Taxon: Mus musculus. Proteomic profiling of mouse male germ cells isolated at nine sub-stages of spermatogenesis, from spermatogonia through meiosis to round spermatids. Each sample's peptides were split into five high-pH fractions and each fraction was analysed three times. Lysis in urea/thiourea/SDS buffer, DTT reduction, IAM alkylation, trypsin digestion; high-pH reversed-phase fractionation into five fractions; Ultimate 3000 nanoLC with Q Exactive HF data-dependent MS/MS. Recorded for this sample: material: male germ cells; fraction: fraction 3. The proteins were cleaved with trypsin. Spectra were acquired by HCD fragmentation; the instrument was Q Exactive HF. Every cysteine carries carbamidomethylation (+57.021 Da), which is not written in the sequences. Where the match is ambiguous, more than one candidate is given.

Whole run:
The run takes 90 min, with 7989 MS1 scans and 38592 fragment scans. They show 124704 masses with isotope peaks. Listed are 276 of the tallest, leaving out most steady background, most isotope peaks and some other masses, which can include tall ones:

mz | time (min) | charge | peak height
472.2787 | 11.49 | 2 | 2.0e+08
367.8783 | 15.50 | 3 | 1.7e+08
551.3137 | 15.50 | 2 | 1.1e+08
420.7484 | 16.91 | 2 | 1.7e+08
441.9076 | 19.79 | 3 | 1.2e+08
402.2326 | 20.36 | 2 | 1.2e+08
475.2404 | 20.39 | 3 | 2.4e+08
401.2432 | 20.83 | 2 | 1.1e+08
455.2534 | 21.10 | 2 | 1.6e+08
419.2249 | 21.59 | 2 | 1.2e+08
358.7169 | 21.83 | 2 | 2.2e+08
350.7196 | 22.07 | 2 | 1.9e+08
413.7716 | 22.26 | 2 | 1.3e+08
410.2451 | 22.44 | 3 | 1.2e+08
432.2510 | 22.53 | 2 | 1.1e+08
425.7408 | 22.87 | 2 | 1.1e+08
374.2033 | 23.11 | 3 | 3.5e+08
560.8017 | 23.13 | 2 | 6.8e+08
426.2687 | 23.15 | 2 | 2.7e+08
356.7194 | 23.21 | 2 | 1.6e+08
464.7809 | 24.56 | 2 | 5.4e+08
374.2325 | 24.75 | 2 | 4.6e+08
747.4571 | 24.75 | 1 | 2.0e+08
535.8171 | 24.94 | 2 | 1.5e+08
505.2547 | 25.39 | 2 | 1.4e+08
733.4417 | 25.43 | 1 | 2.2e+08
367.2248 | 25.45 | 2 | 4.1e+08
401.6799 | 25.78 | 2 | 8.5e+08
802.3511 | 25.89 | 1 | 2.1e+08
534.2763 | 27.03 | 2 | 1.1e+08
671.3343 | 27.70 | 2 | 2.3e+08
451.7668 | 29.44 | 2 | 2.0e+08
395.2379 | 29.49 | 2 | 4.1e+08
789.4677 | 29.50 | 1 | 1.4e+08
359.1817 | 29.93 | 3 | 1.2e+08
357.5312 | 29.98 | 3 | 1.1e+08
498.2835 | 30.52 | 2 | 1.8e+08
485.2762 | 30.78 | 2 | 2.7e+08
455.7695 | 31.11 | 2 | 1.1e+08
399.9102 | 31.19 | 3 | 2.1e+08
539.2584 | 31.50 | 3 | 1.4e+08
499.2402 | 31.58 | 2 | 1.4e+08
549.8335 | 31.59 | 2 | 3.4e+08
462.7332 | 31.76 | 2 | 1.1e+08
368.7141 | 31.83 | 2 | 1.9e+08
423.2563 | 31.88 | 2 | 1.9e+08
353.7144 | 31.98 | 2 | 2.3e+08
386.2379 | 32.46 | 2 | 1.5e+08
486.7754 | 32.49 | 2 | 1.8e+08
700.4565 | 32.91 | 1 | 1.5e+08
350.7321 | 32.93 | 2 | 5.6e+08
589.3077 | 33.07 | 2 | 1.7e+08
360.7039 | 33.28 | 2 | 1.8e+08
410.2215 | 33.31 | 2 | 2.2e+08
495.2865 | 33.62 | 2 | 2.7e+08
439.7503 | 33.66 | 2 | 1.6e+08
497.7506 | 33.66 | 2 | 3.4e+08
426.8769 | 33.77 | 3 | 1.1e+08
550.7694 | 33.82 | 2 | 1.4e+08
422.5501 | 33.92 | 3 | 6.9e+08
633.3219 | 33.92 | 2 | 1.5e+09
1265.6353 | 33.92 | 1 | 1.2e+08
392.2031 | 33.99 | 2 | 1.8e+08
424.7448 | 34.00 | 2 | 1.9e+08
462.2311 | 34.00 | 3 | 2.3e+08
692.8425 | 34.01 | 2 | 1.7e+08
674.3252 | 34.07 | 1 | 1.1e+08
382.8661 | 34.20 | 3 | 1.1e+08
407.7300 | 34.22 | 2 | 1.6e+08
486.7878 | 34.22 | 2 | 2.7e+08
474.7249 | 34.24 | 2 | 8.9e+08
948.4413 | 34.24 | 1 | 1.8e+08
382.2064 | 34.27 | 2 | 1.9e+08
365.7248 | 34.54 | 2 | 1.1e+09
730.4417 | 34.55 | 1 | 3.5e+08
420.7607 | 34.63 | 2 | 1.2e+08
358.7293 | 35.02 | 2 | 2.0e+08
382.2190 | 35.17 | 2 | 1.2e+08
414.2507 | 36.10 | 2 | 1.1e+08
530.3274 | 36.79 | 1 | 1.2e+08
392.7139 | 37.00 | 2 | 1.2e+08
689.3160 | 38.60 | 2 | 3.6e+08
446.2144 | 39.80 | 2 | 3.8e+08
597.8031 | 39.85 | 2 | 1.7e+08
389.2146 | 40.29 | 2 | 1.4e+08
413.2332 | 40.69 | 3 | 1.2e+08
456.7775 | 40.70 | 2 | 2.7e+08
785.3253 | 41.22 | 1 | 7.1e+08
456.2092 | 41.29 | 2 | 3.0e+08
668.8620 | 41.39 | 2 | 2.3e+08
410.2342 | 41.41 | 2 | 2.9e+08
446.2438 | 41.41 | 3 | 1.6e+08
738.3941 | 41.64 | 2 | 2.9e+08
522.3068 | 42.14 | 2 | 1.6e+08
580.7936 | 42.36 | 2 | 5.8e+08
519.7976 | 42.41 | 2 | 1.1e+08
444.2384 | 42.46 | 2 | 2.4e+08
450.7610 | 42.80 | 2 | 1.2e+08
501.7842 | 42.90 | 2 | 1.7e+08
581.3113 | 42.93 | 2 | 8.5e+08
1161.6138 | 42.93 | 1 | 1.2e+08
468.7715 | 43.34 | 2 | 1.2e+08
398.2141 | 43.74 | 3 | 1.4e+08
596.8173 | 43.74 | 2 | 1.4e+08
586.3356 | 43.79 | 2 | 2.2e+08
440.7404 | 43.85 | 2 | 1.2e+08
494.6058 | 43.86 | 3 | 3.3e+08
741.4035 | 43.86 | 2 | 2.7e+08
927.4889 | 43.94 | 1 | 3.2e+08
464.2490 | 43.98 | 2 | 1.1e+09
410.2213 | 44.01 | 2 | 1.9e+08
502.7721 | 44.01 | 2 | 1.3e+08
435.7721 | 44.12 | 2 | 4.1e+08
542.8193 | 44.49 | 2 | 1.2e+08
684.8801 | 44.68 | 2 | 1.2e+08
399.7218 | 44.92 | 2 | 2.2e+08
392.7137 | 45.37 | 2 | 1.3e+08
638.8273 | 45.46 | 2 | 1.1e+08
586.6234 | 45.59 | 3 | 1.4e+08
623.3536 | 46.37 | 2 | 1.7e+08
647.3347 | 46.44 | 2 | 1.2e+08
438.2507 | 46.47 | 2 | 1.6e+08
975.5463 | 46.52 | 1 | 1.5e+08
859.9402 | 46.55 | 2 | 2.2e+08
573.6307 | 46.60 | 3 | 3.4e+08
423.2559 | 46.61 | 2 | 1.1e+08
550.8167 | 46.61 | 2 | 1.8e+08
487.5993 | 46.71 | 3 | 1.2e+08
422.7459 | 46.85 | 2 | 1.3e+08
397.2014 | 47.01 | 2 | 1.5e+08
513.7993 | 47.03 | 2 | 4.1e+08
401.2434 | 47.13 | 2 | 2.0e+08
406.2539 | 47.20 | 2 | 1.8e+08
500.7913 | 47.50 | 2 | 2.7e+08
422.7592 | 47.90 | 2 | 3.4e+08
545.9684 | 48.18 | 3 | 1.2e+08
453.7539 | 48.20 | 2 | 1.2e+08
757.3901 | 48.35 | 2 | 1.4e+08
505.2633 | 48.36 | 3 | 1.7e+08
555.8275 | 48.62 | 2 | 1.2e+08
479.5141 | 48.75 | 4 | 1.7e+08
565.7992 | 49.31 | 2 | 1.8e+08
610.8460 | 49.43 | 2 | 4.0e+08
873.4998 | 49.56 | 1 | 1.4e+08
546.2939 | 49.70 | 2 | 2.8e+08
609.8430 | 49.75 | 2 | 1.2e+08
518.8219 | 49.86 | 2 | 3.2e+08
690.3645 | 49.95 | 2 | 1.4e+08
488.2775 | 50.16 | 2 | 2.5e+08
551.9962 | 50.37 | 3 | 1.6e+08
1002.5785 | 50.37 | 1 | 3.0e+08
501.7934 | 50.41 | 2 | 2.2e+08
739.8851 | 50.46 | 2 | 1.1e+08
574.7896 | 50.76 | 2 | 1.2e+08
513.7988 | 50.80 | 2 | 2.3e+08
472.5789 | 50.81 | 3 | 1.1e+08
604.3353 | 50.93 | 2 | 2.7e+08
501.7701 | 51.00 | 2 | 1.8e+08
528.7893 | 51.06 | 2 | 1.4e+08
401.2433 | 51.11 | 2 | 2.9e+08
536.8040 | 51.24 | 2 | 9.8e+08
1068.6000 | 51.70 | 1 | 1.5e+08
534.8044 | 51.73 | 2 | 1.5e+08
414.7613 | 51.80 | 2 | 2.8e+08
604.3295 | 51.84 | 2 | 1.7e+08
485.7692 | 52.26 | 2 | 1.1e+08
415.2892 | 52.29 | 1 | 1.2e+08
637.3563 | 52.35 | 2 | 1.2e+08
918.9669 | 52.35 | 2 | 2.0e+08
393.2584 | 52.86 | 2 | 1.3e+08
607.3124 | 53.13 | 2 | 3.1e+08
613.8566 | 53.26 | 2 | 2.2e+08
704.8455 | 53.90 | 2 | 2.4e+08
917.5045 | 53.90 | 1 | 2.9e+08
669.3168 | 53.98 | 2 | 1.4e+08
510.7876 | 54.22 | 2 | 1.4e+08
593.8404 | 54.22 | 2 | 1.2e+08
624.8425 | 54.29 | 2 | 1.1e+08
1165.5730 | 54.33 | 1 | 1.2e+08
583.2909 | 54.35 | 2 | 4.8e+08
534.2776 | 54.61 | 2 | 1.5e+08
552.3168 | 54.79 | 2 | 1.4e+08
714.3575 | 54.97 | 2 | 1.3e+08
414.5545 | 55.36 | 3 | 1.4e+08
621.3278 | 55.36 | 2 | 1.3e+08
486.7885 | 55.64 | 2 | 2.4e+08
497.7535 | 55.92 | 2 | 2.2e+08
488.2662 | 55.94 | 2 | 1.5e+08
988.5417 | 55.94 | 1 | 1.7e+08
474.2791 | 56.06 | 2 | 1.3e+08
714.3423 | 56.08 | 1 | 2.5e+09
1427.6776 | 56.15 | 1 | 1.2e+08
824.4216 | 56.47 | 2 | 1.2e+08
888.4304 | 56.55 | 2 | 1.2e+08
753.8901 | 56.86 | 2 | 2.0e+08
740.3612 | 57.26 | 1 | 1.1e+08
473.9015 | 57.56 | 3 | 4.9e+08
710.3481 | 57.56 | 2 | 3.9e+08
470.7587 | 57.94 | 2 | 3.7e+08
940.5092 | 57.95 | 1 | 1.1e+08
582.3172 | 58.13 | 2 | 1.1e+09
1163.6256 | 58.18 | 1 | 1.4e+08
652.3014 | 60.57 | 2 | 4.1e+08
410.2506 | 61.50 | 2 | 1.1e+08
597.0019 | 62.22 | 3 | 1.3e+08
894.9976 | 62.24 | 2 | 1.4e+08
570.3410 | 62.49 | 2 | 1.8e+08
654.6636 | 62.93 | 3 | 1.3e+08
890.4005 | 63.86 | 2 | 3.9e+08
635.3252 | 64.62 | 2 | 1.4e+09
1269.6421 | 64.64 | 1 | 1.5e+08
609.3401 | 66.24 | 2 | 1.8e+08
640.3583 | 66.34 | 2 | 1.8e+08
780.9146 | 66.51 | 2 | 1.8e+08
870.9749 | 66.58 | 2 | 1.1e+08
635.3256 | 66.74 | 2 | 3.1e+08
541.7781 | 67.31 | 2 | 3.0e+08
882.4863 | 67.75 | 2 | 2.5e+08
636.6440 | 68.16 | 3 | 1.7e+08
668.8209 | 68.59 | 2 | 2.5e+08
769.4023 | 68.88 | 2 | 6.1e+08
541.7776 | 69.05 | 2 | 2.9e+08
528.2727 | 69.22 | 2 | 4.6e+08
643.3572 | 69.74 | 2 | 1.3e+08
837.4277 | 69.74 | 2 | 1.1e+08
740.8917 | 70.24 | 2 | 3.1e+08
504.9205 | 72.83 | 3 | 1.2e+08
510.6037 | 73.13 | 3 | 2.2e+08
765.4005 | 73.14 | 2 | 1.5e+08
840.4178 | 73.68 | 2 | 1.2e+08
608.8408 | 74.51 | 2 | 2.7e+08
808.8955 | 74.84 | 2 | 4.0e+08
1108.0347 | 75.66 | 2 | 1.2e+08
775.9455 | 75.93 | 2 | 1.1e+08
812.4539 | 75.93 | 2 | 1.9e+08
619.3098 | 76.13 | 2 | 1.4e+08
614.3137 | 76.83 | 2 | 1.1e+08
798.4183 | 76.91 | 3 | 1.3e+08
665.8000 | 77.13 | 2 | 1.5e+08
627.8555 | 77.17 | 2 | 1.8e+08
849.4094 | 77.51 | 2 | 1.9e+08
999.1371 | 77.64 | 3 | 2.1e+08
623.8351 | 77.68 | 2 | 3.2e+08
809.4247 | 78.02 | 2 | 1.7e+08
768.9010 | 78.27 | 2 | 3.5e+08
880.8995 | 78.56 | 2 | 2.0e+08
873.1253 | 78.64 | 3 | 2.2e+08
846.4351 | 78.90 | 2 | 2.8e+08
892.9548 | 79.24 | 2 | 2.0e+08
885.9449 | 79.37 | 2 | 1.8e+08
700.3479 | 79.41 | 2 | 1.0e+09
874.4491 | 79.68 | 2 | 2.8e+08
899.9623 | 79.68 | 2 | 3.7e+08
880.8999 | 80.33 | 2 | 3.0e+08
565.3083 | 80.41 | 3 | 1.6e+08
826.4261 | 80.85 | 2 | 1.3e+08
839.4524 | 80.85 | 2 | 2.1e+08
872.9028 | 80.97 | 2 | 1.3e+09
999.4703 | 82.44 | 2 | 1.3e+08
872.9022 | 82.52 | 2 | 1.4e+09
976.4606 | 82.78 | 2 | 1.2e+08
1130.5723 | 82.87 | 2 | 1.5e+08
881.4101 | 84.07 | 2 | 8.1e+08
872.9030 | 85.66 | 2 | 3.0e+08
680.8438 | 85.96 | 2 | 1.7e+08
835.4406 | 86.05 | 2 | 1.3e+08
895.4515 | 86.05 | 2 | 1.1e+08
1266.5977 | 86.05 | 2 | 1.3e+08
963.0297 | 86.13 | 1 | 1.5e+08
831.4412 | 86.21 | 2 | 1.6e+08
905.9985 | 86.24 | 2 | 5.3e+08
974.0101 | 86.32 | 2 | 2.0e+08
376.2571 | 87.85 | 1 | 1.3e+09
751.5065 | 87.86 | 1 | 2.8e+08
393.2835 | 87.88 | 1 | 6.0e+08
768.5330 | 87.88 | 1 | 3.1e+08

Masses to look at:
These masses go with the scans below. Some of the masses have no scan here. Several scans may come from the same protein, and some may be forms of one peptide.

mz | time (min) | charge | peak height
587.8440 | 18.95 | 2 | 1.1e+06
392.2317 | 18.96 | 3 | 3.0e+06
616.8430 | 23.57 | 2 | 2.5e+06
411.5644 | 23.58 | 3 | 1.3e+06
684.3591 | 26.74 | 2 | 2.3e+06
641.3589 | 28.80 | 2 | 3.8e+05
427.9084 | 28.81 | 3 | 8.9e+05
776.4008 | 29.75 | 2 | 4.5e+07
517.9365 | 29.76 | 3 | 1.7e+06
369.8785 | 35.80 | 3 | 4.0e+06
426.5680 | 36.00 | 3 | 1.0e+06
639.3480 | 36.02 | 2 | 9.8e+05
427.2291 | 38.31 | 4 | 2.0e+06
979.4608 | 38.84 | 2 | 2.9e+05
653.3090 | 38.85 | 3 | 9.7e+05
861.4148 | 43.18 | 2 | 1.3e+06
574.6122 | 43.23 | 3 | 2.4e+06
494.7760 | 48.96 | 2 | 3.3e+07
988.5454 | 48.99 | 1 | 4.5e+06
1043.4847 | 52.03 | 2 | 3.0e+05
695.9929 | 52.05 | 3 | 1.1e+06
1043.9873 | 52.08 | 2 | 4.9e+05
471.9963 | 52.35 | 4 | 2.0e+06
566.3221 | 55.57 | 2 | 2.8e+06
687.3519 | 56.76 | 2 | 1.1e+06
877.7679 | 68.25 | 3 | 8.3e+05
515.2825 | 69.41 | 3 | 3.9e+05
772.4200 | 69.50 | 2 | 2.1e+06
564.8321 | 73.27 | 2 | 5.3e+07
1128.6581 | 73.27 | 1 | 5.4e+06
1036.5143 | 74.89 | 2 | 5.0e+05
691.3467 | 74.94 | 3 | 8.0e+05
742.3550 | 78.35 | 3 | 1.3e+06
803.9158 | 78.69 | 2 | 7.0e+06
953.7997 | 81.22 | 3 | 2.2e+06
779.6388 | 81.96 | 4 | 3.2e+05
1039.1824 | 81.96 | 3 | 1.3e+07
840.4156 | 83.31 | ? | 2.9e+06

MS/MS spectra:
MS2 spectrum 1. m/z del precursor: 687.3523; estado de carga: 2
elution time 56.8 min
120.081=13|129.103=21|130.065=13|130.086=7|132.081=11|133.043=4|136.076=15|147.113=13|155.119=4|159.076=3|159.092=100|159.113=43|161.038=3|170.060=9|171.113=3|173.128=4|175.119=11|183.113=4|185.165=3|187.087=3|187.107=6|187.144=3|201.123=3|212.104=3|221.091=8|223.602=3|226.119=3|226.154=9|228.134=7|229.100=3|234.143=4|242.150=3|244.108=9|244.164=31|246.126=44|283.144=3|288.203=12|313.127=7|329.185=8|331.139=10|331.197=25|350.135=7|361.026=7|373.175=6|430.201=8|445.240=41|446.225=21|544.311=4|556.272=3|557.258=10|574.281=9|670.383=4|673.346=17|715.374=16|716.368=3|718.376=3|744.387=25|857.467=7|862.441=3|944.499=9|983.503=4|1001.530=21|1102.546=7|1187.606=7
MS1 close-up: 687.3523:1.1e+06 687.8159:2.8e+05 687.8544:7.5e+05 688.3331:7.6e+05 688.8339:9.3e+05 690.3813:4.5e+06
Sequence: SVWGSLAVQN(deam)SPK
Probability correct: 98%
Protein: Negative elongation factor E (Nelfe, P19426)
Peaks accounted for:
- y1-H2O, 129.103
- y1-NH3, 130.086
- y1, 147.113
- W immonium, 159.092
- a2, 159.113
- int(AV), 171.113
- int(SL-CO), 173.128
- int(SL-H2O), 183.113
- b2, 187.107
- int(SL), 201.123
- y2-H2O, 226.154
- int(VQ), 228.134
- int(WG), 244.108
- y2, 244.164
- int(WGS-H2O), 313.127
- int(WGS), 331.139
- y3, 331.197
- b4, 430.201
- y4, 446.225
- y5-H2O, 556.272
- y5-NH3, 557.258
- y5, 574.281
- y6, 673.346
- y7, 744.387
- y8, 857.467
- y9, 944.499
- y10-H2O, 983.503
- y10, 1001.530
- y11, 1187.606

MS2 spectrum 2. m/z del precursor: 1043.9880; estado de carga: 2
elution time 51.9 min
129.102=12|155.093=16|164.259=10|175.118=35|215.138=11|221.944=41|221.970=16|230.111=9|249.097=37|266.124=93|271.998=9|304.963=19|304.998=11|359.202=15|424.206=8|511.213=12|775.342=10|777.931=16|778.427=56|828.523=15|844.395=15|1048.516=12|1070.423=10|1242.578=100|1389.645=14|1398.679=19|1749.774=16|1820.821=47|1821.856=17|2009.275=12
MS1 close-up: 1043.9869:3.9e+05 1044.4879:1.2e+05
Sequence: HQASSSVFPWQQENTPSR as its M+1 isotope
Probability correct: 90%
Protein: LEK1 (Cenpf, Q155P7)
Peaks accounted for:
- y1, 175.118
- b2-NH3, 249.097
- b2, 266.124
- y3, 359.202
- b8, 844.395
- y10, 1242.578
- y11, 1389.645

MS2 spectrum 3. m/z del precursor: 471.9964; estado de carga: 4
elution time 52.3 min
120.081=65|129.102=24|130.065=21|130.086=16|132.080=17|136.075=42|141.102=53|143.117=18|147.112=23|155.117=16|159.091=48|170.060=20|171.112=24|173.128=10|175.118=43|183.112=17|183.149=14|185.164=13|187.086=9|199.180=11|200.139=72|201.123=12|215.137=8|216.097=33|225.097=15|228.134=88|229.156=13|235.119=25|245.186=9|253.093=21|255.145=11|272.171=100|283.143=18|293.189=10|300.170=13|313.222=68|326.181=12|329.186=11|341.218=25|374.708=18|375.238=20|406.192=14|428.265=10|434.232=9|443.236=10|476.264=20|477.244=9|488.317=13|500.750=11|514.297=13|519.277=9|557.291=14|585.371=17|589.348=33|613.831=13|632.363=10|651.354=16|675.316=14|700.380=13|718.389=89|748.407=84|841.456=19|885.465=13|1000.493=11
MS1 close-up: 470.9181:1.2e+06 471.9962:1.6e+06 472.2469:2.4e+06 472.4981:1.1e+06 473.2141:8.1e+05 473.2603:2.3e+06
Sequence: IWGSSQLIDHPHLEPR
Probability correct: 98%
Protein: Serine/threonine-protein phosphatase 2A activator (Ptpa, P58389)
Peaks accounted for:
- W immonium, 159.091
- y1, 175.118
- y2-NH3, 255.145
- y2, 272.171
- b2, 300.170
- y5^2+, 326.181
- y6^2+, 374.708
- y7-H2O^2+, 434.232
- y7^2+, 443.236
- int(PHLE), 477.244
- y8^2+, 500.750
- y4, 514.297
- y9^2+, 557.291
- y10^2+, 613.831
- y5, 651.354
- y6, 748.407

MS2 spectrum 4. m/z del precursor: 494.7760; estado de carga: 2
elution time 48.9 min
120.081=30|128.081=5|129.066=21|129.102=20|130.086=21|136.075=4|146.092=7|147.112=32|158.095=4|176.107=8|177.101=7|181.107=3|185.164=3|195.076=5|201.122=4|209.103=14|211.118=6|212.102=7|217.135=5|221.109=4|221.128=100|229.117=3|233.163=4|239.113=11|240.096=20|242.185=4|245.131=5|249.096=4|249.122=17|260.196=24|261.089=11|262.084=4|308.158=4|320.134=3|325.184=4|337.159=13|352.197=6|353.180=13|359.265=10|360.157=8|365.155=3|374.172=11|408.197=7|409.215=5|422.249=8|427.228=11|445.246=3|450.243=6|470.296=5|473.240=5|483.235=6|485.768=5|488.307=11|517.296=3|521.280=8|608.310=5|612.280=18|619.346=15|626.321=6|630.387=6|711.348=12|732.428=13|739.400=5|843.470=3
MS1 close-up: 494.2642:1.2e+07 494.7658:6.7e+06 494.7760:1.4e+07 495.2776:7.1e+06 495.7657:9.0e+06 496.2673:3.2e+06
Sequence: QQLMEVLK
Probability correct: 99%
Protein: Myb-binding protein 1A (Mybbp1a, Q7TPV4)
Peaks accounted for:
- y1-H2O, 129.102
- y1-NH3, 130.086
- y1, 147.112
- b2-H2O, 239.113
- b2-NH3, 240.096
- y2-H2O, 242.185
- y2, 260.196
- b3-H2O, 352.197
- b3-NH3, 353.180
- y3, 359.265
- int(MEV), 360.157
- int(LME), 374.172
- y4-H2O, 470.296
- int(LMEV), 473.240
- b4-H2O, 483.235
- parent-H2O^2+, 485.768
- y4, 488.307
- b5-H2O, 612.280
- y5, 619.346
- b6-H2O, 711.348
- y6, 732.428
- y7-NH3, 843.470

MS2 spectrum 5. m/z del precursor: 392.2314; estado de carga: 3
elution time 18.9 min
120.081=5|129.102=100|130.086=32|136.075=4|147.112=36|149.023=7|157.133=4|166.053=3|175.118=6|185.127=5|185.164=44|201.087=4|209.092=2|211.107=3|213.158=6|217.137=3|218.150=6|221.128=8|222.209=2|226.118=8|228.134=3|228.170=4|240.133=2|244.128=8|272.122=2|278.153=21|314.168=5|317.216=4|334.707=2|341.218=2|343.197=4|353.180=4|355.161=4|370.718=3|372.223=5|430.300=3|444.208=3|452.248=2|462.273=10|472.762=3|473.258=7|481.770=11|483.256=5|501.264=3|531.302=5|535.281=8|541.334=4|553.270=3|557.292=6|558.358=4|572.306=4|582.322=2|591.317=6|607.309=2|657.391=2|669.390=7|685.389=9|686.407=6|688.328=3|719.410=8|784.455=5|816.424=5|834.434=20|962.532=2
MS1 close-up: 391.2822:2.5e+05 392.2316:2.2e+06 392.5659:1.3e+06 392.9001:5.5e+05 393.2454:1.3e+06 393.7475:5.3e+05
Sequence: LVKDKEALMK
Probability correct: 99%
Protein: Myb-binding protein 1A (Mybbp1a, Q7TPV4)
Peaks accounted for:
- y1-H2O, 129.102
- y1-NH3, 130.086
- y1, 147.112
- int(AL-CO), 157.133
- int(AL), 185.127
- a2, 185.164
- int(EA), 201.087
- b2, 213.158
- int(VK), 228.170
- int(KD), 244.128
- y2, 278.153
- int(EAL), 314.168
- int(VKD), 343.197
- int(KDK), 372.223
- int(DKEA), 444.208
- y4, 462.273
- y8-H2O^2+, 472.762
- y8-NH3^2+, 473.258
- y8^2+, 481.770
- int(KDKE), 501.264
- y9^2+, 531.302
- y5, 591.317
- y6, 719.410
- b7, 784.455
- y7-H2O, 816.424
- y7, 834.434
- y8, 962.532

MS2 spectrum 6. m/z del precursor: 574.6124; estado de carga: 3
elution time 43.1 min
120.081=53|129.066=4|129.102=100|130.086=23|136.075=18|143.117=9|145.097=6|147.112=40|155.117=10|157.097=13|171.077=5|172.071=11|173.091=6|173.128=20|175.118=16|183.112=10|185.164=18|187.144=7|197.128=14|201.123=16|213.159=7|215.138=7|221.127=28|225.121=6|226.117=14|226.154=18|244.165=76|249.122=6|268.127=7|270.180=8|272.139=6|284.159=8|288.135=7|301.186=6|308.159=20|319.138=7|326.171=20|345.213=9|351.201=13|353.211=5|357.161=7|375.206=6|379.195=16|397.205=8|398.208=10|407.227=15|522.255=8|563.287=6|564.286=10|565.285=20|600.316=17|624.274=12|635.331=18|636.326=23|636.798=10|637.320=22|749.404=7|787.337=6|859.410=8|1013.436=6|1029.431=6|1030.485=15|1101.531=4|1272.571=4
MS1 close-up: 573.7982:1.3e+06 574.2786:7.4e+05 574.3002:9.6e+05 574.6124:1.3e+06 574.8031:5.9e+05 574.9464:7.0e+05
Sequence: LSTFGNAGNSHLDYPK as its M+1 isotope
Probability correct: 99%
Protein: Cell cycle checkpoint protein RAD1 (Rad1, Q9QWZ1)
Peaks accounted for:
- F immonium, 120.081
- y1-H2O, 129.102
- y1-NH3, 130.086
- Y immonium, 136.075
- y1, 147.112
- a2, 173.128
- b2-H2O, 183.112
- b2, 201.123
- y2-H2O, 226.154
- y2, 244.165
- b3-H2O, 284.159
- int(FGN), 319.138
- y3, 407.227
- y4, 522.255
- y5, 635.331
- y12^2+, 636.798
- y9, 1030.485
- y10, 1101.531
- y12, 1272.571

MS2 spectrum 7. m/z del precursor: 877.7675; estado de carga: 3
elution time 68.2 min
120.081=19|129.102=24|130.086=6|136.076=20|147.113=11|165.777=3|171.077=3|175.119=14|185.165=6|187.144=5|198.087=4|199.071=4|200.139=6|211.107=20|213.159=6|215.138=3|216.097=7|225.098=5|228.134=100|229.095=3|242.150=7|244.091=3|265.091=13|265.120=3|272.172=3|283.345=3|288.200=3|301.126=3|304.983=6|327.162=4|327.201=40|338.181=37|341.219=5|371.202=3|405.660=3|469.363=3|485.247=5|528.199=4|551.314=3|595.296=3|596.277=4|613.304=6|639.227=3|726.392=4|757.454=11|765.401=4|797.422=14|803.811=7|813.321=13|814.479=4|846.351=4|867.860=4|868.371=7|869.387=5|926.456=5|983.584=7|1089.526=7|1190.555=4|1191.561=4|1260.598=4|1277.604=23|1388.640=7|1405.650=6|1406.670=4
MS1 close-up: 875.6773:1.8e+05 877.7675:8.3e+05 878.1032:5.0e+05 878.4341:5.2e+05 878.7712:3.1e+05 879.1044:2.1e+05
Sequence: VQVLQSENNTLQSTYEALQNSHK
Probability correct: 99%
Protein: LEK1 (Cenpf, Q155P7)
Peaks accounted for:
- y1-H2O, 129.102
- y1-NH3, 130.086
- Y immonium, 136.076
- y1, 147.113
- int(VL-CO), 185.165
- int(TL-CO), 187.144
- int(QS-H2O), 198.087
- a2, 200.139
- b2-NH3, 211.107
- int(VL), 213.159
- int(TL), 215.138
- int(QS), 216.097
- int(SH), 225.098
- b2, 228.134
- int(LQ), 242.150
- int(EN), 244.091
- b3, 327.201
- int(QVL), 341.219
- y3, 371.202
- y4, 485.247
- b5-NH3, 551.314
- y5-H2O, 595.296
- y5-NH3, 596.277
- y5, 613.304
- y6, 726.392
- y7, 797.422
- y8, 926.456
- y9, 1089.526
- y11-NH3, 1260.598
- y11, 1277.604
- y12-NH3, 1388.640
- y12, 1405.650

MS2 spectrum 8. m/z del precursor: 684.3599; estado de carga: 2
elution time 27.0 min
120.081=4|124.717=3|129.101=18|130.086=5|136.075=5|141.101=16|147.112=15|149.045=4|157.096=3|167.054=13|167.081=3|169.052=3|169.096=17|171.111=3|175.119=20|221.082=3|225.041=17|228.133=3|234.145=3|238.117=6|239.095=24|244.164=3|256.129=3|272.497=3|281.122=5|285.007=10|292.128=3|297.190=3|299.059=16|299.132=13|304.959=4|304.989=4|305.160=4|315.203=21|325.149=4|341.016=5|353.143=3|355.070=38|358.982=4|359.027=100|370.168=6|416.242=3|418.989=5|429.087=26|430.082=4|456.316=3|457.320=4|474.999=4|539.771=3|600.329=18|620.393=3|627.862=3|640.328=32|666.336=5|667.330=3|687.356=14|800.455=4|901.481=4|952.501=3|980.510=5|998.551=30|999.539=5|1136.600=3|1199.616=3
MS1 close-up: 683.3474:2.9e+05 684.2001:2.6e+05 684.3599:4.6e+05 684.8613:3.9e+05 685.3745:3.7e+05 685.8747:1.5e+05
Sequence: APSNPTLSPSTPAK
Probability correct: 99%
Protein: Myb-binding protein 1A (Mybbp1a, Q7TPV4)
Peaks accounted for:
- y1-H2O, 129.101
- y1-NH3, 130.086
- a2, 141.101
- y1, 147.112
- b2, 169.096
- a3, 228.133
- b3-H2O, 238.117
- b3, 256.129
- int(PSN-H2O), 281.122
- y3-H2O, 297.190
- int(PSN), 299.132
- y3, 315.203
- b4-NH3, 353.143
- b4, 370.168
- y4, 416.242
- y6, 600.329
- y13-NH3^2+, 640.328
- y7, 687.356
- y8, 800.455
- y9, 901.481
- y10, 998.551
- y12, 1199.616

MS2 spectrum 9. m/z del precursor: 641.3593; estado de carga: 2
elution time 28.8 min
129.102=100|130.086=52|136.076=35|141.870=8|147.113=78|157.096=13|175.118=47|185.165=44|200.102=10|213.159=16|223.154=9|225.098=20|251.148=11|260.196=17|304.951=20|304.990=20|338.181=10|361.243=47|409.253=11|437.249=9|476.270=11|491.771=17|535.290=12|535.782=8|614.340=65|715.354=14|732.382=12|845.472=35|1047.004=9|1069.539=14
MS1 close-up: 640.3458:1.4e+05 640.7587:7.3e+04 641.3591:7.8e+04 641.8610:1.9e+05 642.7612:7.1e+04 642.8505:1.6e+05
Sequence: VLSHLQQN(deam)TLK
Probability correct: 99%
Protein: Probable ATP-dependent RNA helicase DDX56 (Ddx56, Q9D0R4)
Peaks accounted for:
- y1-H2O, 129.102
- y1-NH3, 130.086
- y1, 147.113
- a2, 185.165
- b2, 213.159
- int(HL-CO), 223.154
- int(SH), 225.098
- int(HL), 251.148
- y2, 260.196
- int(LSH), 338.181
- y3, 361.243
- a4, 409.253
- b4, 437.249
- y4, 476.270
- y8^2+, 491.771
- y9^2+, 535.290
- y6-NH3, 715.354
- y6, 732.382
- y7, 845.472

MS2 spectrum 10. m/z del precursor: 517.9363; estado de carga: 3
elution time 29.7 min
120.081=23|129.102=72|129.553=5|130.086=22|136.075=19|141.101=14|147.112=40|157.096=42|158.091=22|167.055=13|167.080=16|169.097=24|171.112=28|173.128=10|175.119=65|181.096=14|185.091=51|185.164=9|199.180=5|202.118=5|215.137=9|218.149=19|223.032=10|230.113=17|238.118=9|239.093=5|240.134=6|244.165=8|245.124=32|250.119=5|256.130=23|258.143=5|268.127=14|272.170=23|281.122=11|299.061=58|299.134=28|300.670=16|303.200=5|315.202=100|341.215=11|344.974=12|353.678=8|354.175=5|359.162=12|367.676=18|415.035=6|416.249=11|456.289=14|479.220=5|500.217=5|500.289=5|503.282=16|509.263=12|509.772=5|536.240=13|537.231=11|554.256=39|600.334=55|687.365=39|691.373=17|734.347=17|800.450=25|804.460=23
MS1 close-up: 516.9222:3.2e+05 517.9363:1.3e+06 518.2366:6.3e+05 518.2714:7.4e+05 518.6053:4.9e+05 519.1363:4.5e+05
Against scan 8, this peptide measures about 184.08 Da heavier. The peaks in common include that scan's y1, y3, y4, y6, y7 and y8. Shifted by that mass: that scan's b4 to 554.256 (b6 here).
Sequence: SPAPSNPTLSPSTPAK
Probability correct: 99%
Protein: Myb-binding protein 1A (Mybbp1a, Q7TPV4)
Peaks accounted for:
- y1-H2O, 129.102
- y1-NH3, 130.086
- int(PA-CO), 141.101
- y1, 147.112
- a2, 157.096
- b2-H2O, 167.080
- int(PA), 169.097
- b2, 185.091
- int(TL), 215.137
- y2, 218.149
- b3-H2O, 238.118
- b3, 256.130
- int(PSN-H2O), 281.122
- int(PSN), 299.134
- y6^2+, 300.670
- y3, 315.202
- y4, 416.249
- y5, 503.282
- b6-H2O, 536.240
- b6-NH3, 537.231
- b6, 554.256
- y6, 600.334
- y7, 687.365
- b8-H2O, 734.347
- y8, 800.450

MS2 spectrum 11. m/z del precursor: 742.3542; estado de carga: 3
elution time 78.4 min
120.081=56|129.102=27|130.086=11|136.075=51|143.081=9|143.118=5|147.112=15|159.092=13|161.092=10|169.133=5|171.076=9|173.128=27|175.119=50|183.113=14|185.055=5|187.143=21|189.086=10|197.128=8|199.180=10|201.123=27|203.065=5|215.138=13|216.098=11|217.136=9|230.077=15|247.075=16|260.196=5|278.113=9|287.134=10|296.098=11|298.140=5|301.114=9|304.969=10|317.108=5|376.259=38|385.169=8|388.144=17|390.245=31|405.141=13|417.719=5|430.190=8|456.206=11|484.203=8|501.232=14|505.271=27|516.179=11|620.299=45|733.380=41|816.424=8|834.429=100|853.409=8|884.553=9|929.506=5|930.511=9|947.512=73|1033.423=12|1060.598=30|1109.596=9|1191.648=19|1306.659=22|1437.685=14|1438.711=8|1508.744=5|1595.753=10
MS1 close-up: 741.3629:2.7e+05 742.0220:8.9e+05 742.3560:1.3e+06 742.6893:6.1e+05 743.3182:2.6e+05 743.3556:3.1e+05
Sequence: LSDNAQSAMDMLLTIDDSKR as its M+1 isotope
Probability correct: 99%
Protein: Serine/threonine-protein kinase greatwall (Mastl, Q8C0P0)
Peaks accounted for:
- a2, 173.128
- y1, 175.119
- b2-H2O, 183.113
- int(SD-H2O), 185.055
- int(LT-CO), 187.143
- int(LT-H2O), 197.128
- b2, 201.123
- int(SD), 203.065
- int(LT), 215.138
- int(QS), 216.098
- int(DN), 230.077
- int(MD), 247.075
- int(AQS), 287.134
- b3-H2O, 298.140
- int(DNA), 301.114
- int(SDN), 317.108
- int(SDNA), 388.144
- y3, 390.245
- int(SAMD), 405.141
- y7^2+, 417.719
- b4, 430.190
- b5-NH3, 484.203
- b5, 501.232
- y4, 505.271
- y5, 620.299
- y6, 733.380
- y7-H2O, 816.424
- y7, 834.429
- y15-H2O^2+, 853.409
- y8-H2O, 929.506
- y8-H2O iso1, 930.511
- y8, 947.512
- b10, 1033.423
- y9, 1060.598
- y10, 1191.648
- y11, 1306.659
- y13, 1508.744

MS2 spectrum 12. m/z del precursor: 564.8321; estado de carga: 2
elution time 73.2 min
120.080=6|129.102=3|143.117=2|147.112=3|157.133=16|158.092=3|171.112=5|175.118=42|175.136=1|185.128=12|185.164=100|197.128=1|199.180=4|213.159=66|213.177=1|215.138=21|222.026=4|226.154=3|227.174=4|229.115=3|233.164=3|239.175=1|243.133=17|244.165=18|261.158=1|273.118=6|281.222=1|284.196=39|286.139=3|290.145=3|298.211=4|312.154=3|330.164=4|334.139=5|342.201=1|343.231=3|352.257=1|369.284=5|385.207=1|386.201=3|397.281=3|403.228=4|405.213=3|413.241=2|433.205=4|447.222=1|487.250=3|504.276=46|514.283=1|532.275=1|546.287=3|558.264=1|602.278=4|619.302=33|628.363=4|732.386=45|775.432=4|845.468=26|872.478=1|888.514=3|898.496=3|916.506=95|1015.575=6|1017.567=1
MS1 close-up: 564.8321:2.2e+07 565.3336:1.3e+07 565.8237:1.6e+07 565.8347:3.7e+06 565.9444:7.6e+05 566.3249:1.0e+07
Sequence: LVALLDTLDR
Probability correct: 99%
Protein: Serine/threonine-protein phosphatase 2A activator (Ptpa, P58389)
Peaks accounted for:
- int(VA-CO), 143.117
- int(AL-CO), 157.133
- y1-NH3, 158.092
- int(VA), 171.112
- y1, 175.118
- int(AL), 185.128
- a2, 185.164
- int(TL-H2O), 197.128
- int(LL-CO), 199.180
- b2, 213.159
- int(TL), 215.138
- int(LL), 227.174
- int(LD), 229.115
- y2-NH3, 273.118
- b3, 284.196
- y2, 290.145
- int(ALL), 298.211
- int(LDT-H2O), 312.154
- int(LDT), 330.164
- int(LLD), 342.201
- a4, 369.284
- y3-NH3, 386.201
- b4, 397.281
- y3, 403.228
- int(ALLD), 413.241
- y4-NH3, 487.250
- y4, 504.276
- y5-NH3, 602.278
- y5, 619.302
- y6, 732.386
- y7, 845.468
- y8-H2O, 898.496
- y8, 916.506
- y9, 1015.575
Likely co-fragmented peptide: IELFADVVPK (2+), giving y1 147.112, b2 243.133, y2 244.165, y3 343.231, y6 628.363, y7 775.432, y8 888.514

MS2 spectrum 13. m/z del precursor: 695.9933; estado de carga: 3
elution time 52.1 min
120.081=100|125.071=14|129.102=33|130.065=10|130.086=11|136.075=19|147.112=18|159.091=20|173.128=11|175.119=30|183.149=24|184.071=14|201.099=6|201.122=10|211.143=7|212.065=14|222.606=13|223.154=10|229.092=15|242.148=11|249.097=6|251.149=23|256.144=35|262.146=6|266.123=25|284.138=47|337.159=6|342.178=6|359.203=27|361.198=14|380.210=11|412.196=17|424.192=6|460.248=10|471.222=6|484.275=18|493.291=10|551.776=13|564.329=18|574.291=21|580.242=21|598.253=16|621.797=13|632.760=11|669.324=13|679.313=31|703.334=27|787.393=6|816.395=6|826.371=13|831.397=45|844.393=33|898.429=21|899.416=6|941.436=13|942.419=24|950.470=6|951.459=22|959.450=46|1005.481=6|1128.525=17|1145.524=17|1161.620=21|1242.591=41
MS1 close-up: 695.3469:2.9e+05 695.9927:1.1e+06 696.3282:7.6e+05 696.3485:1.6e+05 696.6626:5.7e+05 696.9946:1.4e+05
Sequence: HQASSSVFPWQQENTPSR
Probability correct: 99%
Protein: LEK1 (Cenpf, Q155P7)
Peaks accounted for:
- F immonium, 120.081
- W immonium, 159.091
- y1, 175.119
- b2-NH3, 249.097
- int(PW-CO), 256.144
- y2, 262.146
- b2, 266.123
- int(PW), 284.138
- b3, 337.159
- y3-NH3, 342.178
- y3, 359.203
- int(PWQ), 412.196
- b4, 424.192
- y4, 460.248
- b9^2+, 471.222
- y5, 574.291
- b6-H2O, 580.242
- b6, 598.253
- y10^2+, 621.797
- b7-H2O, 679.313
- y6, 703.334
- a8, 816.395
- b8-H2O, 826.371
- y7, 831.397
- b8, 844.393
- b9, 941.436
- y8-NH3, 942.419
- y8, 959.450
- y9, 1145.524
- y10, 1242.591

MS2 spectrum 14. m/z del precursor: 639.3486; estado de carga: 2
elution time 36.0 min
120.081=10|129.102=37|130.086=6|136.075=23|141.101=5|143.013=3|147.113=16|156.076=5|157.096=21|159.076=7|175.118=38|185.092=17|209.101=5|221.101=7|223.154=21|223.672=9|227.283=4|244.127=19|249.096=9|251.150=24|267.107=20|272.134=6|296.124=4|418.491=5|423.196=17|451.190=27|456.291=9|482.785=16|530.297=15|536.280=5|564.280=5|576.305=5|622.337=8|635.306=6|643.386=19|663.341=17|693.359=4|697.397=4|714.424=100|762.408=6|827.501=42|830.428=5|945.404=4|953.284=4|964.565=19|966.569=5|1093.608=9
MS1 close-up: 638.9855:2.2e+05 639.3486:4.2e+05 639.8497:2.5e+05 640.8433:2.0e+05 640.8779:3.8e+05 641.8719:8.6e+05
Sequence: SPEHIAILQNR
Probability correct: 99%
Protein: LEK1 (Cenpf, Q155P7)
Peaks accounted for:
- a2, 157.096
- y1, 175.118
- b2, 185.092
- int(HI-CO), 223.154
- int(EH-H2O), 249.096
- int(HI), 251.150
- int(EH), 267.107
- y2-NH3, 272.134
- b3-H2O, 296.124
- a4, 423.196
- b4, 451.190
- y8^2+, 482.785
- y4, 530.297
- a5, 536.280
- b5, 564.280
- b6, 635.306
- y5, 643.386
- y6-NH3, 697.397
- y6, 714.424
- y7, 827.501
- y8, 964.565
- y9, 1093.608

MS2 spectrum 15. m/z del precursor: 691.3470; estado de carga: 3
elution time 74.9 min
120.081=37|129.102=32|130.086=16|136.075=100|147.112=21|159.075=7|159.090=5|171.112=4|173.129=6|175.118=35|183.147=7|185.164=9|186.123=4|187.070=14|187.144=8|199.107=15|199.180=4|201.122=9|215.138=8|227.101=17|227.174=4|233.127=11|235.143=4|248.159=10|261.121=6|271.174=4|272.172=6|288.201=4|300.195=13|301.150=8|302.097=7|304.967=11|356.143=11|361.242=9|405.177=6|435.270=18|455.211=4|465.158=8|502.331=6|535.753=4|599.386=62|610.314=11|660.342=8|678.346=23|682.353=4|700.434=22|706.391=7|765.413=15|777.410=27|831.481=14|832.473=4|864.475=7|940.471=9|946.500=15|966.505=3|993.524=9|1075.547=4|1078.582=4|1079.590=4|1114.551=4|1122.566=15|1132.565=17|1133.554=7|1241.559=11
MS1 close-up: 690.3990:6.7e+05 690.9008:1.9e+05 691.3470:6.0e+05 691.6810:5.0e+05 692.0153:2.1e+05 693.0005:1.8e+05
Sequence: KGN(deam)TLYVYGEDMTPTLLR
Probability correct: 98%
Protein: Negative elongation factor E (Nelfe, P19426)
Peaks accounted for:
- Y immonium, 136.075
- int(GE-CO), 159.075
- int(TP-CO), 171.112
- y1, 175.118
- b2, 186.123
- int(GE), 187.070
- int(TL-CO), 187.144
- int(TP), 199.107
- int(LL-CO), 199.180
- int(TL), 215.138
- int(LL), 227.174
- y2-NH3, 271.174
- y2, 288.201
- y5^2+, 300.195
- b3, 301.150
- int(GED), 302.097
- int(YGED), 465.158
- y4, 502.331
- y5, 599.386
- b6-H2O, 660.342
- b6, 678.346
- y6, 700.434
- b7, 777.410
- y7, 831.481
- b8, 940.471
- y8, 946.500
- y9, 1075.547
- y10-H2O, 1114.551
- y10, 1132.565
- b11, 1241.559

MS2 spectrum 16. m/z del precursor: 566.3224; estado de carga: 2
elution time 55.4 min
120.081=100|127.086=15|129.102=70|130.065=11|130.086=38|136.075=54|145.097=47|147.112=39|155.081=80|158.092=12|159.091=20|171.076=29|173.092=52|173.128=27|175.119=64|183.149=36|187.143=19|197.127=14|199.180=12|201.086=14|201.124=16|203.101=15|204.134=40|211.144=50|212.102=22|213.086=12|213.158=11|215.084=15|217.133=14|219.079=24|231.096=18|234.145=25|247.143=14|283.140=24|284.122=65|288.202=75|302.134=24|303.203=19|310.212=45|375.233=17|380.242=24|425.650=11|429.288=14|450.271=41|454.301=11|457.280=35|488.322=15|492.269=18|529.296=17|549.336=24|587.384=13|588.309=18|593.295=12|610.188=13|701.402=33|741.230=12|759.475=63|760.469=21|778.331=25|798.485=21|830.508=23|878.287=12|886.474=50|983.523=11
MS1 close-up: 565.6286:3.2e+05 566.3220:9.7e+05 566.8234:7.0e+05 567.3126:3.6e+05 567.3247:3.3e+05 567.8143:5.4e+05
Sequence: ATEAPLVFVGK
Probability correct: 99%
Protein: Cytosol aminopeptidase (Lap3, Q9CPY7)
Peaks accounted for:
- F immonium, 120.081
- y1-H2O, 129.102
- y1-NH3, 130.086
- a2, 145.097
- y1, 147.112
- b2-H2O, 155.081
- b2, 173.092
- y2, 204.134
- b3-H2O, 284.122
- b3, 302.134
- y3, 303.203
- int(PLV), 310.212
- y7^2+, 380.242
- y4, 450.271
- int(PLVF), 457.280
- y5, 549.336
- y7, 759.475
- y8, 830.508

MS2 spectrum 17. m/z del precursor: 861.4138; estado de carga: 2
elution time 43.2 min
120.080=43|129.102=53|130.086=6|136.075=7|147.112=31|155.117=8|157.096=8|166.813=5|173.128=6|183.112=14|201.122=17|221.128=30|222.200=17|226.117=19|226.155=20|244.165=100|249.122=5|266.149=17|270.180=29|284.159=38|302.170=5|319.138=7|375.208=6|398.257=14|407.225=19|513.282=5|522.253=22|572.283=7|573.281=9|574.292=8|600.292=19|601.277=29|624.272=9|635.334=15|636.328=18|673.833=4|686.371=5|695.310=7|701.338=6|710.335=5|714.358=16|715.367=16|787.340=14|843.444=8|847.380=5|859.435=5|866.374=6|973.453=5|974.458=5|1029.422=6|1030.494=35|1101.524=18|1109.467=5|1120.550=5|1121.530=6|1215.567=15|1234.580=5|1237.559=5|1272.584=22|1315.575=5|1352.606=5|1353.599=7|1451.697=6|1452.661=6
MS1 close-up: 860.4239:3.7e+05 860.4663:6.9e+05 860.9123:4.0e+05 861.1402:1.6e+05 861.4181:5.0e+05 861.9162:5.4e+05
Sequence: LSTFGNAGNSHLDYPK as its M+1 isotope
Probability correct: 99%
Protein: Cell cycle checkpoint protein RAD1 (Rad1, Q9QWZ1)
Peaks accounted for:
- F immonium, 120.080
- y1-H2O, 129.102
- y1-NH3, 130.086
- Y immonium, 136.075
- y1, 147.112
- a2, 173.128
- b2-H2O, 183.112
- b2, 201.122
- int(TF-CO), 221.128
- y2-H2O, 226.155
- y2, 244.165
- int(TF), 249.122
- b3-H2O, 284.159
- b3, 302.170
- int(FGN), 319.138
- y3, 407.225
- y4, 522.253
- b12^2+, 600.292
- y5, 635.334
- y13-H2O^2+, 701.338
- y13^2+, 710.335
- y7, 859.435
- y8, 973.453
- y8 iso1, 974.458
- y9, 1030.494
- y10, 1101.524
- y11, 1215.567
- y12, 1272.584

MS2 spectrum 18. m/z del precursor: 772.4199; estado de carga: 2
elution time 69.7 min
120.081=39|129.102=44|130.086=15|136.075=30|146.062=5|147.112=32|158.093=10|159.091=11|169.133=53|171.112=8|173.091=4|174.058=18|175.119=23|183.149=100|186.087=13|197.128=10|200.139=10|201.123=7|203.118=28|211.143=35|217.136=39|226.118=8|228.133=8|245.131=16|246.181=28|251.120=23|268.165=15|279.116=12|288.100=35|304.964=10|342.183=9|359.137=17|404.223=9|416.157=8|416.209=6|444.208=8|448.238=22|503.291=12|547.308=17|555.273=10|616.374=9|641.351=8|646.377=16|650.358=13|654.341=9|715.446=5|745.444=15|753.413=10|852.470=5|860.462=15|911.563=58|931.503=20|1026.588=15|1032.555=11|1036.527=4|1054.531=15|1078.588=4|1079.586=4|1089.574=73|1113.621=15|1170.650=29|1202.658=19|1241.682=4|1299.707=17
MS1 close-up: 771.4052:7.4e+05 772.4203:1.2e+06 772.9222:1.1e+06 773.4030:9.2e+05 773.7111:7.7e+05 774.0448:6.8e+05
Sequence: LMPLGTADVVVSDVK
Probability correct: 99%
Protein: Multivesicular body subunit 12A (Mvb12a, Q78HU3)
Peaks accounted for:
- y1-H2O, 129.102
- y1-NH3, 130.086
- y1, 147.112
- a2, 217.136
- b2, 245.131
- y2, 246.181
- int(PLG), 268.165
- b3, 342.183
- y4, 448.238
- y5, 547.308
- int(PLGTAD), 555.273
- y13-H2O^2+, 641.351
- y6, 646.377
- y13^2+, 650.358
- y7, 745.444
- y8, 860.462
- y9, 931.503
- y10, 1032.555
- b11-H2O, 1078.588
- b11-H2O iso1, 1079.586
- y11, 1089.574
- y12, 1202.658
- y13, 1299.707

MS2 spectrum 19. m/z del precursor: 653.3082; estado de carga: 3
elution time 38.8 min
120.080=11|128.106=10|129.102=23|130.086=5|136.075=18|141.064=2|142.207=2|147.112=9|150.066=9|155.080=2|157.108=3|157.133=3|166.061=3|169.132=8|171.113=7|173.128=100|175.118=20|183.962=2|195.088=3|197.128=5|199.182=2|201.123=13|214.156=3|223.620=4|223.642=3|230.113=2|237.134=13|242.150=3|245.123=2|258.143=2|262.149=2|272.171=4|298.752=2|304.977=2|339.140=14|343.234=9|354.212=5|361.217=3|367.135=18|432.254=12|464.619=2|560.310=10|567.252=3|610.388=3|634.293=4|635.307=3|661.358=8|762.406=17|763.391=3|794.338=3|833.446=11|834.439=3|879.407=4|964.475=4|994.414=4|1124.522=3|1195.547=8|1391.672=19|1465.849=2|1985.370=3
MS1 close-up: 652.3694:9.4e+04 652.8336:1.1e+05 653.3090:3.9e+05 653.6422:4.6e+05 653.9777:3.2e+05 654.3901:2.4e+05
Sequence: SIGN(deam)GHPVACMATTQAVSR
Probability correct: 90%
Protein: 5-phosphohydroxy-L-lysine phospho-lyase (Phykpl, Q8R1K4)
Peaks accounted for:
- y1-H2O, 157.108
- int(PV-CO), 169.132
- int(IG), 171.113
- a2, 173.128
- y1, 175.118
- int(GH), 195.088
- int(PV), 197.128
- b2, 201.123
- int(TQ), 230.113
- y2-NH3, 245.123
- b3, 258.143
- y2, 262.149
- y3, 361.217
- int(GN(deam)GH), 367.135
- y4, 432.254
- y5, 560.310
- b6, 567.252
- y6, 661.358
- y7, 762.406
- y8, 833.446
- y17^2+, 879.407
- y9, 964.475
- y10, 1124.522
- y11, 1195.547
- y13, 1391.672

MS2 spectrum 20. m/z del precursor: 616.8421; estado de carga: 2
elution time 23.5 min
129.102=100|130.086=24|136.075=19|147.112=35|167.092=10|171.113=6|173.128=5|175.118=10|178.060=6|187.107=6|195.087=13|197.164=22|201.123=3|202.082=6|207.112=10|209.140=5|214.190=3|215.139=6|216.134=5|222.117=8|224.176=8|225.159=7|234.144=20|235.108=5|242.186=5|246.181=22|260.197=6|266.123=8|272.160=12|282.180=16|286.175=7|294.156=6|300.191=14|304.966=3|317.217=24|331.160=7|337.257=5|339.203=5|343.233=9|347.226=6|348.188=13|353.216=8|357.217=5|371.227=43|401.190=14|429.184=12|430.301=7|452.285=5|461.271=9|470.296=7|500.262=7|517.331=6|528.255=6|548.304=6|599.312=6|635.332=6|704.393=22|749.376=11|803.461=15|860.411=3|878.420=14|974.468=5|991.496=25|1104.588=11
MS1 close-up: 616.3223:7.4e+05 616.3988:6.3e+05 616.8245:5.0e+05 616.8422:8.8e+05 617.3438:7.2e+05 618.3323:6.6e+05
Sequence: KLLENSSLNSK
Probability correct: 99%
Protein: Ubiquitin carboxyl-terminal hydrolase 3 (Usp3, Q91W36)
Peaks accounted for:
- y1-H2O, 129.102
- y1-NH3, 130.086
- y1, 147.112
- a2, 214.190
- y2-H2O, 216.134
- b2-H2O, 224.176
- b2-NH3, 225.159
- y2, 234.144
- b2, 242.186
- y3-NH3, 331.160
- b3-H2O, 337.257
- y3, 348.188
- y4, 461.271
- y5, 548.304
- y6, 635.332
- y7, 749.376
- y8-H2O, 860.411
- y8, 878.420
- y9-NH3, 974.468
- y9, 991.496
- y10, 1104.588
Likely co-fragmented peptide: YAGHVGSVNSIK (2+), giving b2 235.108, y2 260.197, y3 347.226, b5 528.255, y7 704.393, y8 803.461

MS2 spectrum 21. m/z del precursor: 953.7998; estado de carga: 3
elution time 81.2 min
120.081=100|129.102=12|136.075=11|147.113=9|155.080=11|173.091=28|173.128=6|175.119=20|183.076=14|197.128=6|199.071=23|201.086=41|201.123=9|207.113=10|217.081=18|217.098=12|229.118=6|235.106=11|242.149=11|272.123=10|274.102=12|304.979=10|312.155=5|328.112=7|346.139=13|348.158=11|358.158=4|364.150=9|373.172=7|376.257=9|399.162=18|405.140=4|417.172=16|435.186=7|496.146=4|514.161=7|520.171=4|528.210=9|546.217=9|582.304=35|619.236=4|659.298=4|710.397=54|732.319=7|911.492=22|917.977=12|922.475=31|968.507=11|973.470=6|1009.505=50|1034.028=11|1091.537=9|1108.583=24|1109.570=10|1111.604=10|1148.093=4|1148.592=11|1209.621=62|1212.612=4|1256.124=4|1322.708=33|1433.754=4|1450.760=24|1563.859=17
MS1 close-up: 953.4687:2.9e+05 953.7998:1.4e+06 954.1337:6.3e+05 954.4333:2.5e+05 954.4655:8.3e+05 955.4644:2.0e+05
Sequence: EAFSELDMTGDVLQITVSPDKPYFR as its M+1 isotope
Probability correct: 99%
Protein: Cell cycle checkpoint protein RAD1 (Rad1, Q9QWZ1)
Peaks accounted for:
- F immonium, 120.081
- Y immonium, 136.075
- a2, 173.091
- int(TV-CO), 173.128
- y1, 175.119
- b2-H2O, 183.076
- int(SE-H2O), 199.071
- b2, 201.086
- int(TV), 201.123
- int(FS-CO), 207.113
- int(SE), 217.081
- int(FS-H2O), 217.098
- int(LD), 229.118
- int(FS), 235.106
- int(LQ), 242.149
- int(GDV), 272.123
- int(TGD), 274.102
- int(FSE-H2O), 346.139
- b3, 348.158
- int(ELD), 358.158
- int(FSE), 364.150
- int(TGDV), 373.172
- int(DMTG), 405.140
- b4-H2O, 417.172
- b4, 435.186
- b5-H2O, 546.217
- y4, 582.304
- b6-H2O, 659.298
- y5, 710.397
- y16^2+, 917.977
- y7, 922.475
- y17^2+, 968.507
- y8, 1009.505
- y18^2+, 1034.028
- y19^2+, 1091.537
- y9, 1108.583
- y20^2+, 1148.093
- y20^2+ iso1, 1148.592
- y10, 1209.621
- y21^2+, 1212.612
- y22^2+, 1256.124
- y11, 1322.708
- y12-NH3, 1433.754
- y12, 1450.760
- y13, 1563.859

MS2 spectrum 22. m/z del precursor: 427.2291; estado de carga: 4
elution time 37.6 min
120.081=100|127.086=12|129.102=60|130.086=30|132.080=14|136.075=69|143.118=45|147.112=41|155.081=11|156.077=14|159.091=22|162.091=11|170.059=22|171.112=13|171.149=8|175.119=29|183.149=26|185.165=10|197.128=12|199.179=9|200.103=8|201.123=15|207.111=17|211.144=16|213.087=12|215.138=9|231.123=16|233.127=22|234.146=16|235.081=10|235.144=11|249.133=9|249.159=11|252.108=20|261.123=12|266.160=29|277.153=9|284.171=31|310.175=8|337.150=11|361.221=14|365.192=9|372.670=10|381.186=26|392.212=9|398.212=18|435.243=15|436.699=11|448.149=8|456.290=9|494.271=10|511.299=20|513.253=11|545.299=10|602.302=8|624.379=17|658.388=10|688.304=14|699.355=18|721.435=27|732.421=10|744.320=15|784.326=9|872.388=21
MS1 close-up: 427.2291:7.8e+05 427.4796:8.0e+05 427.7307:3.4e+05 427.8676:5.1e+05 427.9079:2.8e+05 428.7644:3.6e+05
Sequence: KHYEDAQIPLLNHK
Probability correct: 99%
Protein: Ubiquitin carboxyl-terminal hydrolase 3 (Usp3, Q91W36)
Peaks accounted for:
- y1-H2O, 129.102
- y1-NH3, 130.086
- Y immonium, 136.075
- y1, 147.112
- b2-NH3, 249.133
- b2, 266.160
- y2, 284.171
- b5^2+, 337.150
- y6^2+, 361.221
- int(LNH), 365.192
- b6^2+, 372.670
- y3-NH3, 381.186
- y3, 398.212
- b7^2+, 436.699
- y4-NH3, 494.271
- y4, 511.299
- y5, 624.379
- y6, 721.435
- b7, 872.388

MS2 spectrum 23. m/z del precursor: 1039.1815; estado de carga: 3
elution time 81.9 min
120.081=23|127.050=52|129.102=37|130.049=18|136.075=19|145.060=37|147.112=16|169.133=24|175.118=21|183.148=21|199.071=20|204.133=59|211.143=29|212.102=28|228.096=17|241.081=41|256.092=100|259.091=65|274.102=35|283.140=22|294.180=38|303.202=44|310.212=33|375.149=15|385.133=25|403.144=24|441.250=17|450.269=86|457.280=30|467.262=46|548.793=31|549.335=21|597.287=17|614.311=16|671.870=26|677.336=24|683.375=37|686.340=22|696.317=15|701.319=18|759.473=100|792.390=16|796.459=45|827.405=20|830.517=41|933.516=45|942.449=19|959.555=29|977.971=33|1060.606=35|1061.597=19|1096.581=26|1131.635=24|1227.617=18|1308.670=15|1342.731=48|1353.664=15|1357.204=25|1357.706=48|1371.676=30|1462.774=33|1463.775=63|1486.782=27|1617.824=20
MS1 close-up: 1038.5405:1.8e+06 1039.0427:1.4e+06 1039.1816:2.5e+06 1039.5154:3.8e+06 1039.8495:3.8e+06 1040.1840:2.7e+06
Against scan 16, the neutral mass is about 1983.89 Da heavier. Shared peaks include that scan's y1, y2, y3, y4, y5, y7 and y8.
Sequence: GSEEPPVFLEIHYMGSPNATEAPLVFVGK
Probability correct: 99%
Protein: Cytosol aminopeptidase (Lap3, Q9CPY7)
Peaks accounted for:
- F immonium, 120.081
- b2-H2O, 127.050
- y1-H2O, 129.102
- Y immonium, 136.075
- b2, 145.060
- y1, 147.112
- int(PL-CO), 183.148
- y2, 204.133
- int(PL), 211.143
- int(PN), 212.102
- int(EE-H2O), 241.081
- b3-H2O, 256.092
- int(EE), 259.091
- b3, 274.102
- int(PNA), 283.140
- int(PPV), 294.180
- y3, 303.202
- int(PLV), 310.212
- a4, 375.149
- b4-H2O, 385.133
- b4, 403.144
- int(PPVF), 441.250
- y4, 450.269
- int(PVFL), 457.280
- y5, 549.335
- y13^2+, 671.870
- int(PPVFLE), 683.375
- b7, 696.317
- y7, 759.473
- y8, 830.517
- y9, 959.555
- y10, 1060.606
- y11, 1131.635
- y24^2+, 1308.670
- y13, 1342.731
- y25^2+, 1357.204
- y25^2+ iso1, 1357.706
- y15, 1486.782
- y16, 1617.824

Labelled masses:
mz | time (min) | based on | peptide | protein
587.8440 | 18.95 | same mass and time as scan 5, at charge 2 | LVKDKEALMK | Mybbp1a
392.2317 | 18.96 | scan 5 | LVKDKEALMK | Mybbp1a
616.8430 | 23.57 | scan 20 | KLLENSSLNSK | Usp3
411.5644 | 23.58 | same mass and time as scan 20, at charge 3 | KLLENSSLNSK | Usp3
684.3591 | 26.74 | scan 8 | APSNPTLSPSTPAK | Mybbp1a
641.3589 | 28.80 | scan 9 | VLSHLQQN(deam)TLK | Ddx56
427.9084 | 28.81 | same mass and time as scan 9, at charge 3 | VLSHLQQN(deam)TLK | Ddx56
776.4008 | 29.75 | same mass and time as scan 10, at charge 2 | SPAPSNPTLSPSTPAK | Mybbp1a
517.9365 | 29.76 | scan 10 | SPAPSNPTLSPSTPAK | Mybbp1a
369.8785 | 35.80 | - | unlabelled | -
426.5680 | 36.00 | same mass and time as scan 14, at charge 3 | SPEHIAILQNR | Cenpf
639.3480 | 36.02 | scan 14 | SPEHIAILQNR | Cenpf
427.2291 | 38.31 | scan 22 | KHYEDAQIPLLNHK | Usp3
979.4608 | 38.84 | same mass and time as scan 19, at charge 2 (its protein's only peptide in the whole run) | SIGN(deam)GHPVACMATTQAVSR | Phykpl (rests on one peptide)
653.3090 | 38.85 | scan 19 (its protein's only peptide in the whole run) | SIGN(deam)GHPVACMATTQAVSR | Phykpl (rests on one peptide)
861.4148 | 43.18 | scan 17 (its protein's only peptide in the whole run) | LSTFGNAGNSHLDYPK as its M+1 isotope | Rad1 (rests on one peptide)
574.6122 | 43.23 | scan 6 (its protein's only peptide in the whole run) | LSTFGNAGNSHLDYPK as its M+1 isotope | Rad1 (rests on one peptide)
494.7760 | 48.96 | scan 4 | QQLMEVLK | Mybbp1a
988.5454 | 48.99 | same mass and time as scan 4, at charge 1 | QQLMEVLK | Mybbp1a
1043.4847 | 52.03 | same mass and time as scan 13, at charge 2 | HQASSSVFPWQQENTPSR | Cenpf
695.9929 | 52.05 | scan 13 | HQASSSVFPWQQENTPSR | Cenpf
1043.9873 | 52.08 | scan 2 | HQASSSVFPWQQENTPSR as its M+1 isotope | Cenpf
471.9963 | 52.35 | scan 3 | IWGSSQLIDHPHLEPR | Ptpa
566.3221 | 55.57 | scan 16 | ATEAPLVFVGK | Lap3
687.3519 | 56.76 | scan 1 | SVWGSLAVQN(deam)SPK | Nelfe
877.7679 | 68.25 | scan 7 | VQVLQSENNTLQSTYEALQNSHK | Cenpf
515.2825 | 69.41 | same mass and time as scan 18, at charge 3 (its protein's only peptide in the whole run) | LMPLGTADVVVSDVK | Mvb12a (rests on one peptide)
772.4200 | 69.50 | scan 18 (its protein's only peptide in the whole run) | LMPLGTADVVVSDVK | Mvb12a (rests on one peptide)
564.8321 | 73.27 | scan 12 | LVALLDTLDR | Ptpa
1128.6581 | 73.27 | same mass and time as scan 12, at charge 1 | LVALLDTLDR | Ptpa
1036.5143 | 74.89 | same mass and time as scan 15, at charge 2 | KGN(deam)TLYVYGEDMTPTLLR | Nelfe
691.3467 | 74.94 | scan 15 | KGN(deam)TLYVYGEDMTPTLLR | Nelfe
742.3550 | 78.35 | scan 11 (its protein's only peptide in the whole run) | LSDNAQSAMDMLLTIDDSKR as its M+1 isotope | Mastl (rests on one peptide)
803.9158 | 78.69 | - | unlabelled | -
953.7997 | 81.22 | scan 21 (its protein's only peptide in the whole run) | EAFSELDMTGDVLQITVSPDKPYFR as its M+1 isotope | Rad1 (rests on one peptide)
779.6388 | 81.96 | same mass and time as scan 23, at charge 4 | GSEEPPVFLEIHYMGSPNATEAPLVFVGK | Lap3
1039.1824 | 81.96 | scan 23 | GSEEPPVFLEIHYMGSPNATEAPLVFVGK | Lap3
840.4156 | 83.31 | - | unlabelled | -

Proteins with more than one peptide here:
- Scans 1 and 15: 2 peptides of Negative elongation factor E (Nelfe, P19426). These scans cover residues 264-281 and 347-359 of its 375 residues.
- Scans 2, 7, 13 and 14: 3 peptides of LEK1 (Cenpf, Q155P7). These scans cover residues 205-222, 827-837 and 2566-2588 of its 2997 residues.
- Scans 3 and 12: 2 peptides of Serine/threonine-protein phosphatase 2A activator (Ptpa, P58389). These scans cover residues 77-86 and 221-236 of its 323 residues.
- Scans 4, 5, 8 and 10: 4 peptides of Myb-binding protein 1A (Mybbp1a, Q7TPV4). These scans cover residues 147-156, 757-764 and 1244-1259 of its 1344 residues.
- Scans 6, 17 and 21: 2 peptides of Cell cycle checkpoint protein RAD1 (Rad1, Q9QWZ1). These scans cover residues 165-205 of its 280 residues.
- Scans 16 and 23: 2 peptides of Cytosol aminopeptidase (Lap3, Q9CPY7). These scans cover residues 254-282 of its 519 residues.
- Scans 20 and 22: 2 peptides of Ubiquitin carboxyl-terminal hydrolase 3 (Usp3, Q91W36). These scans cover residues 59-72 and 135-145 of its 520 residues.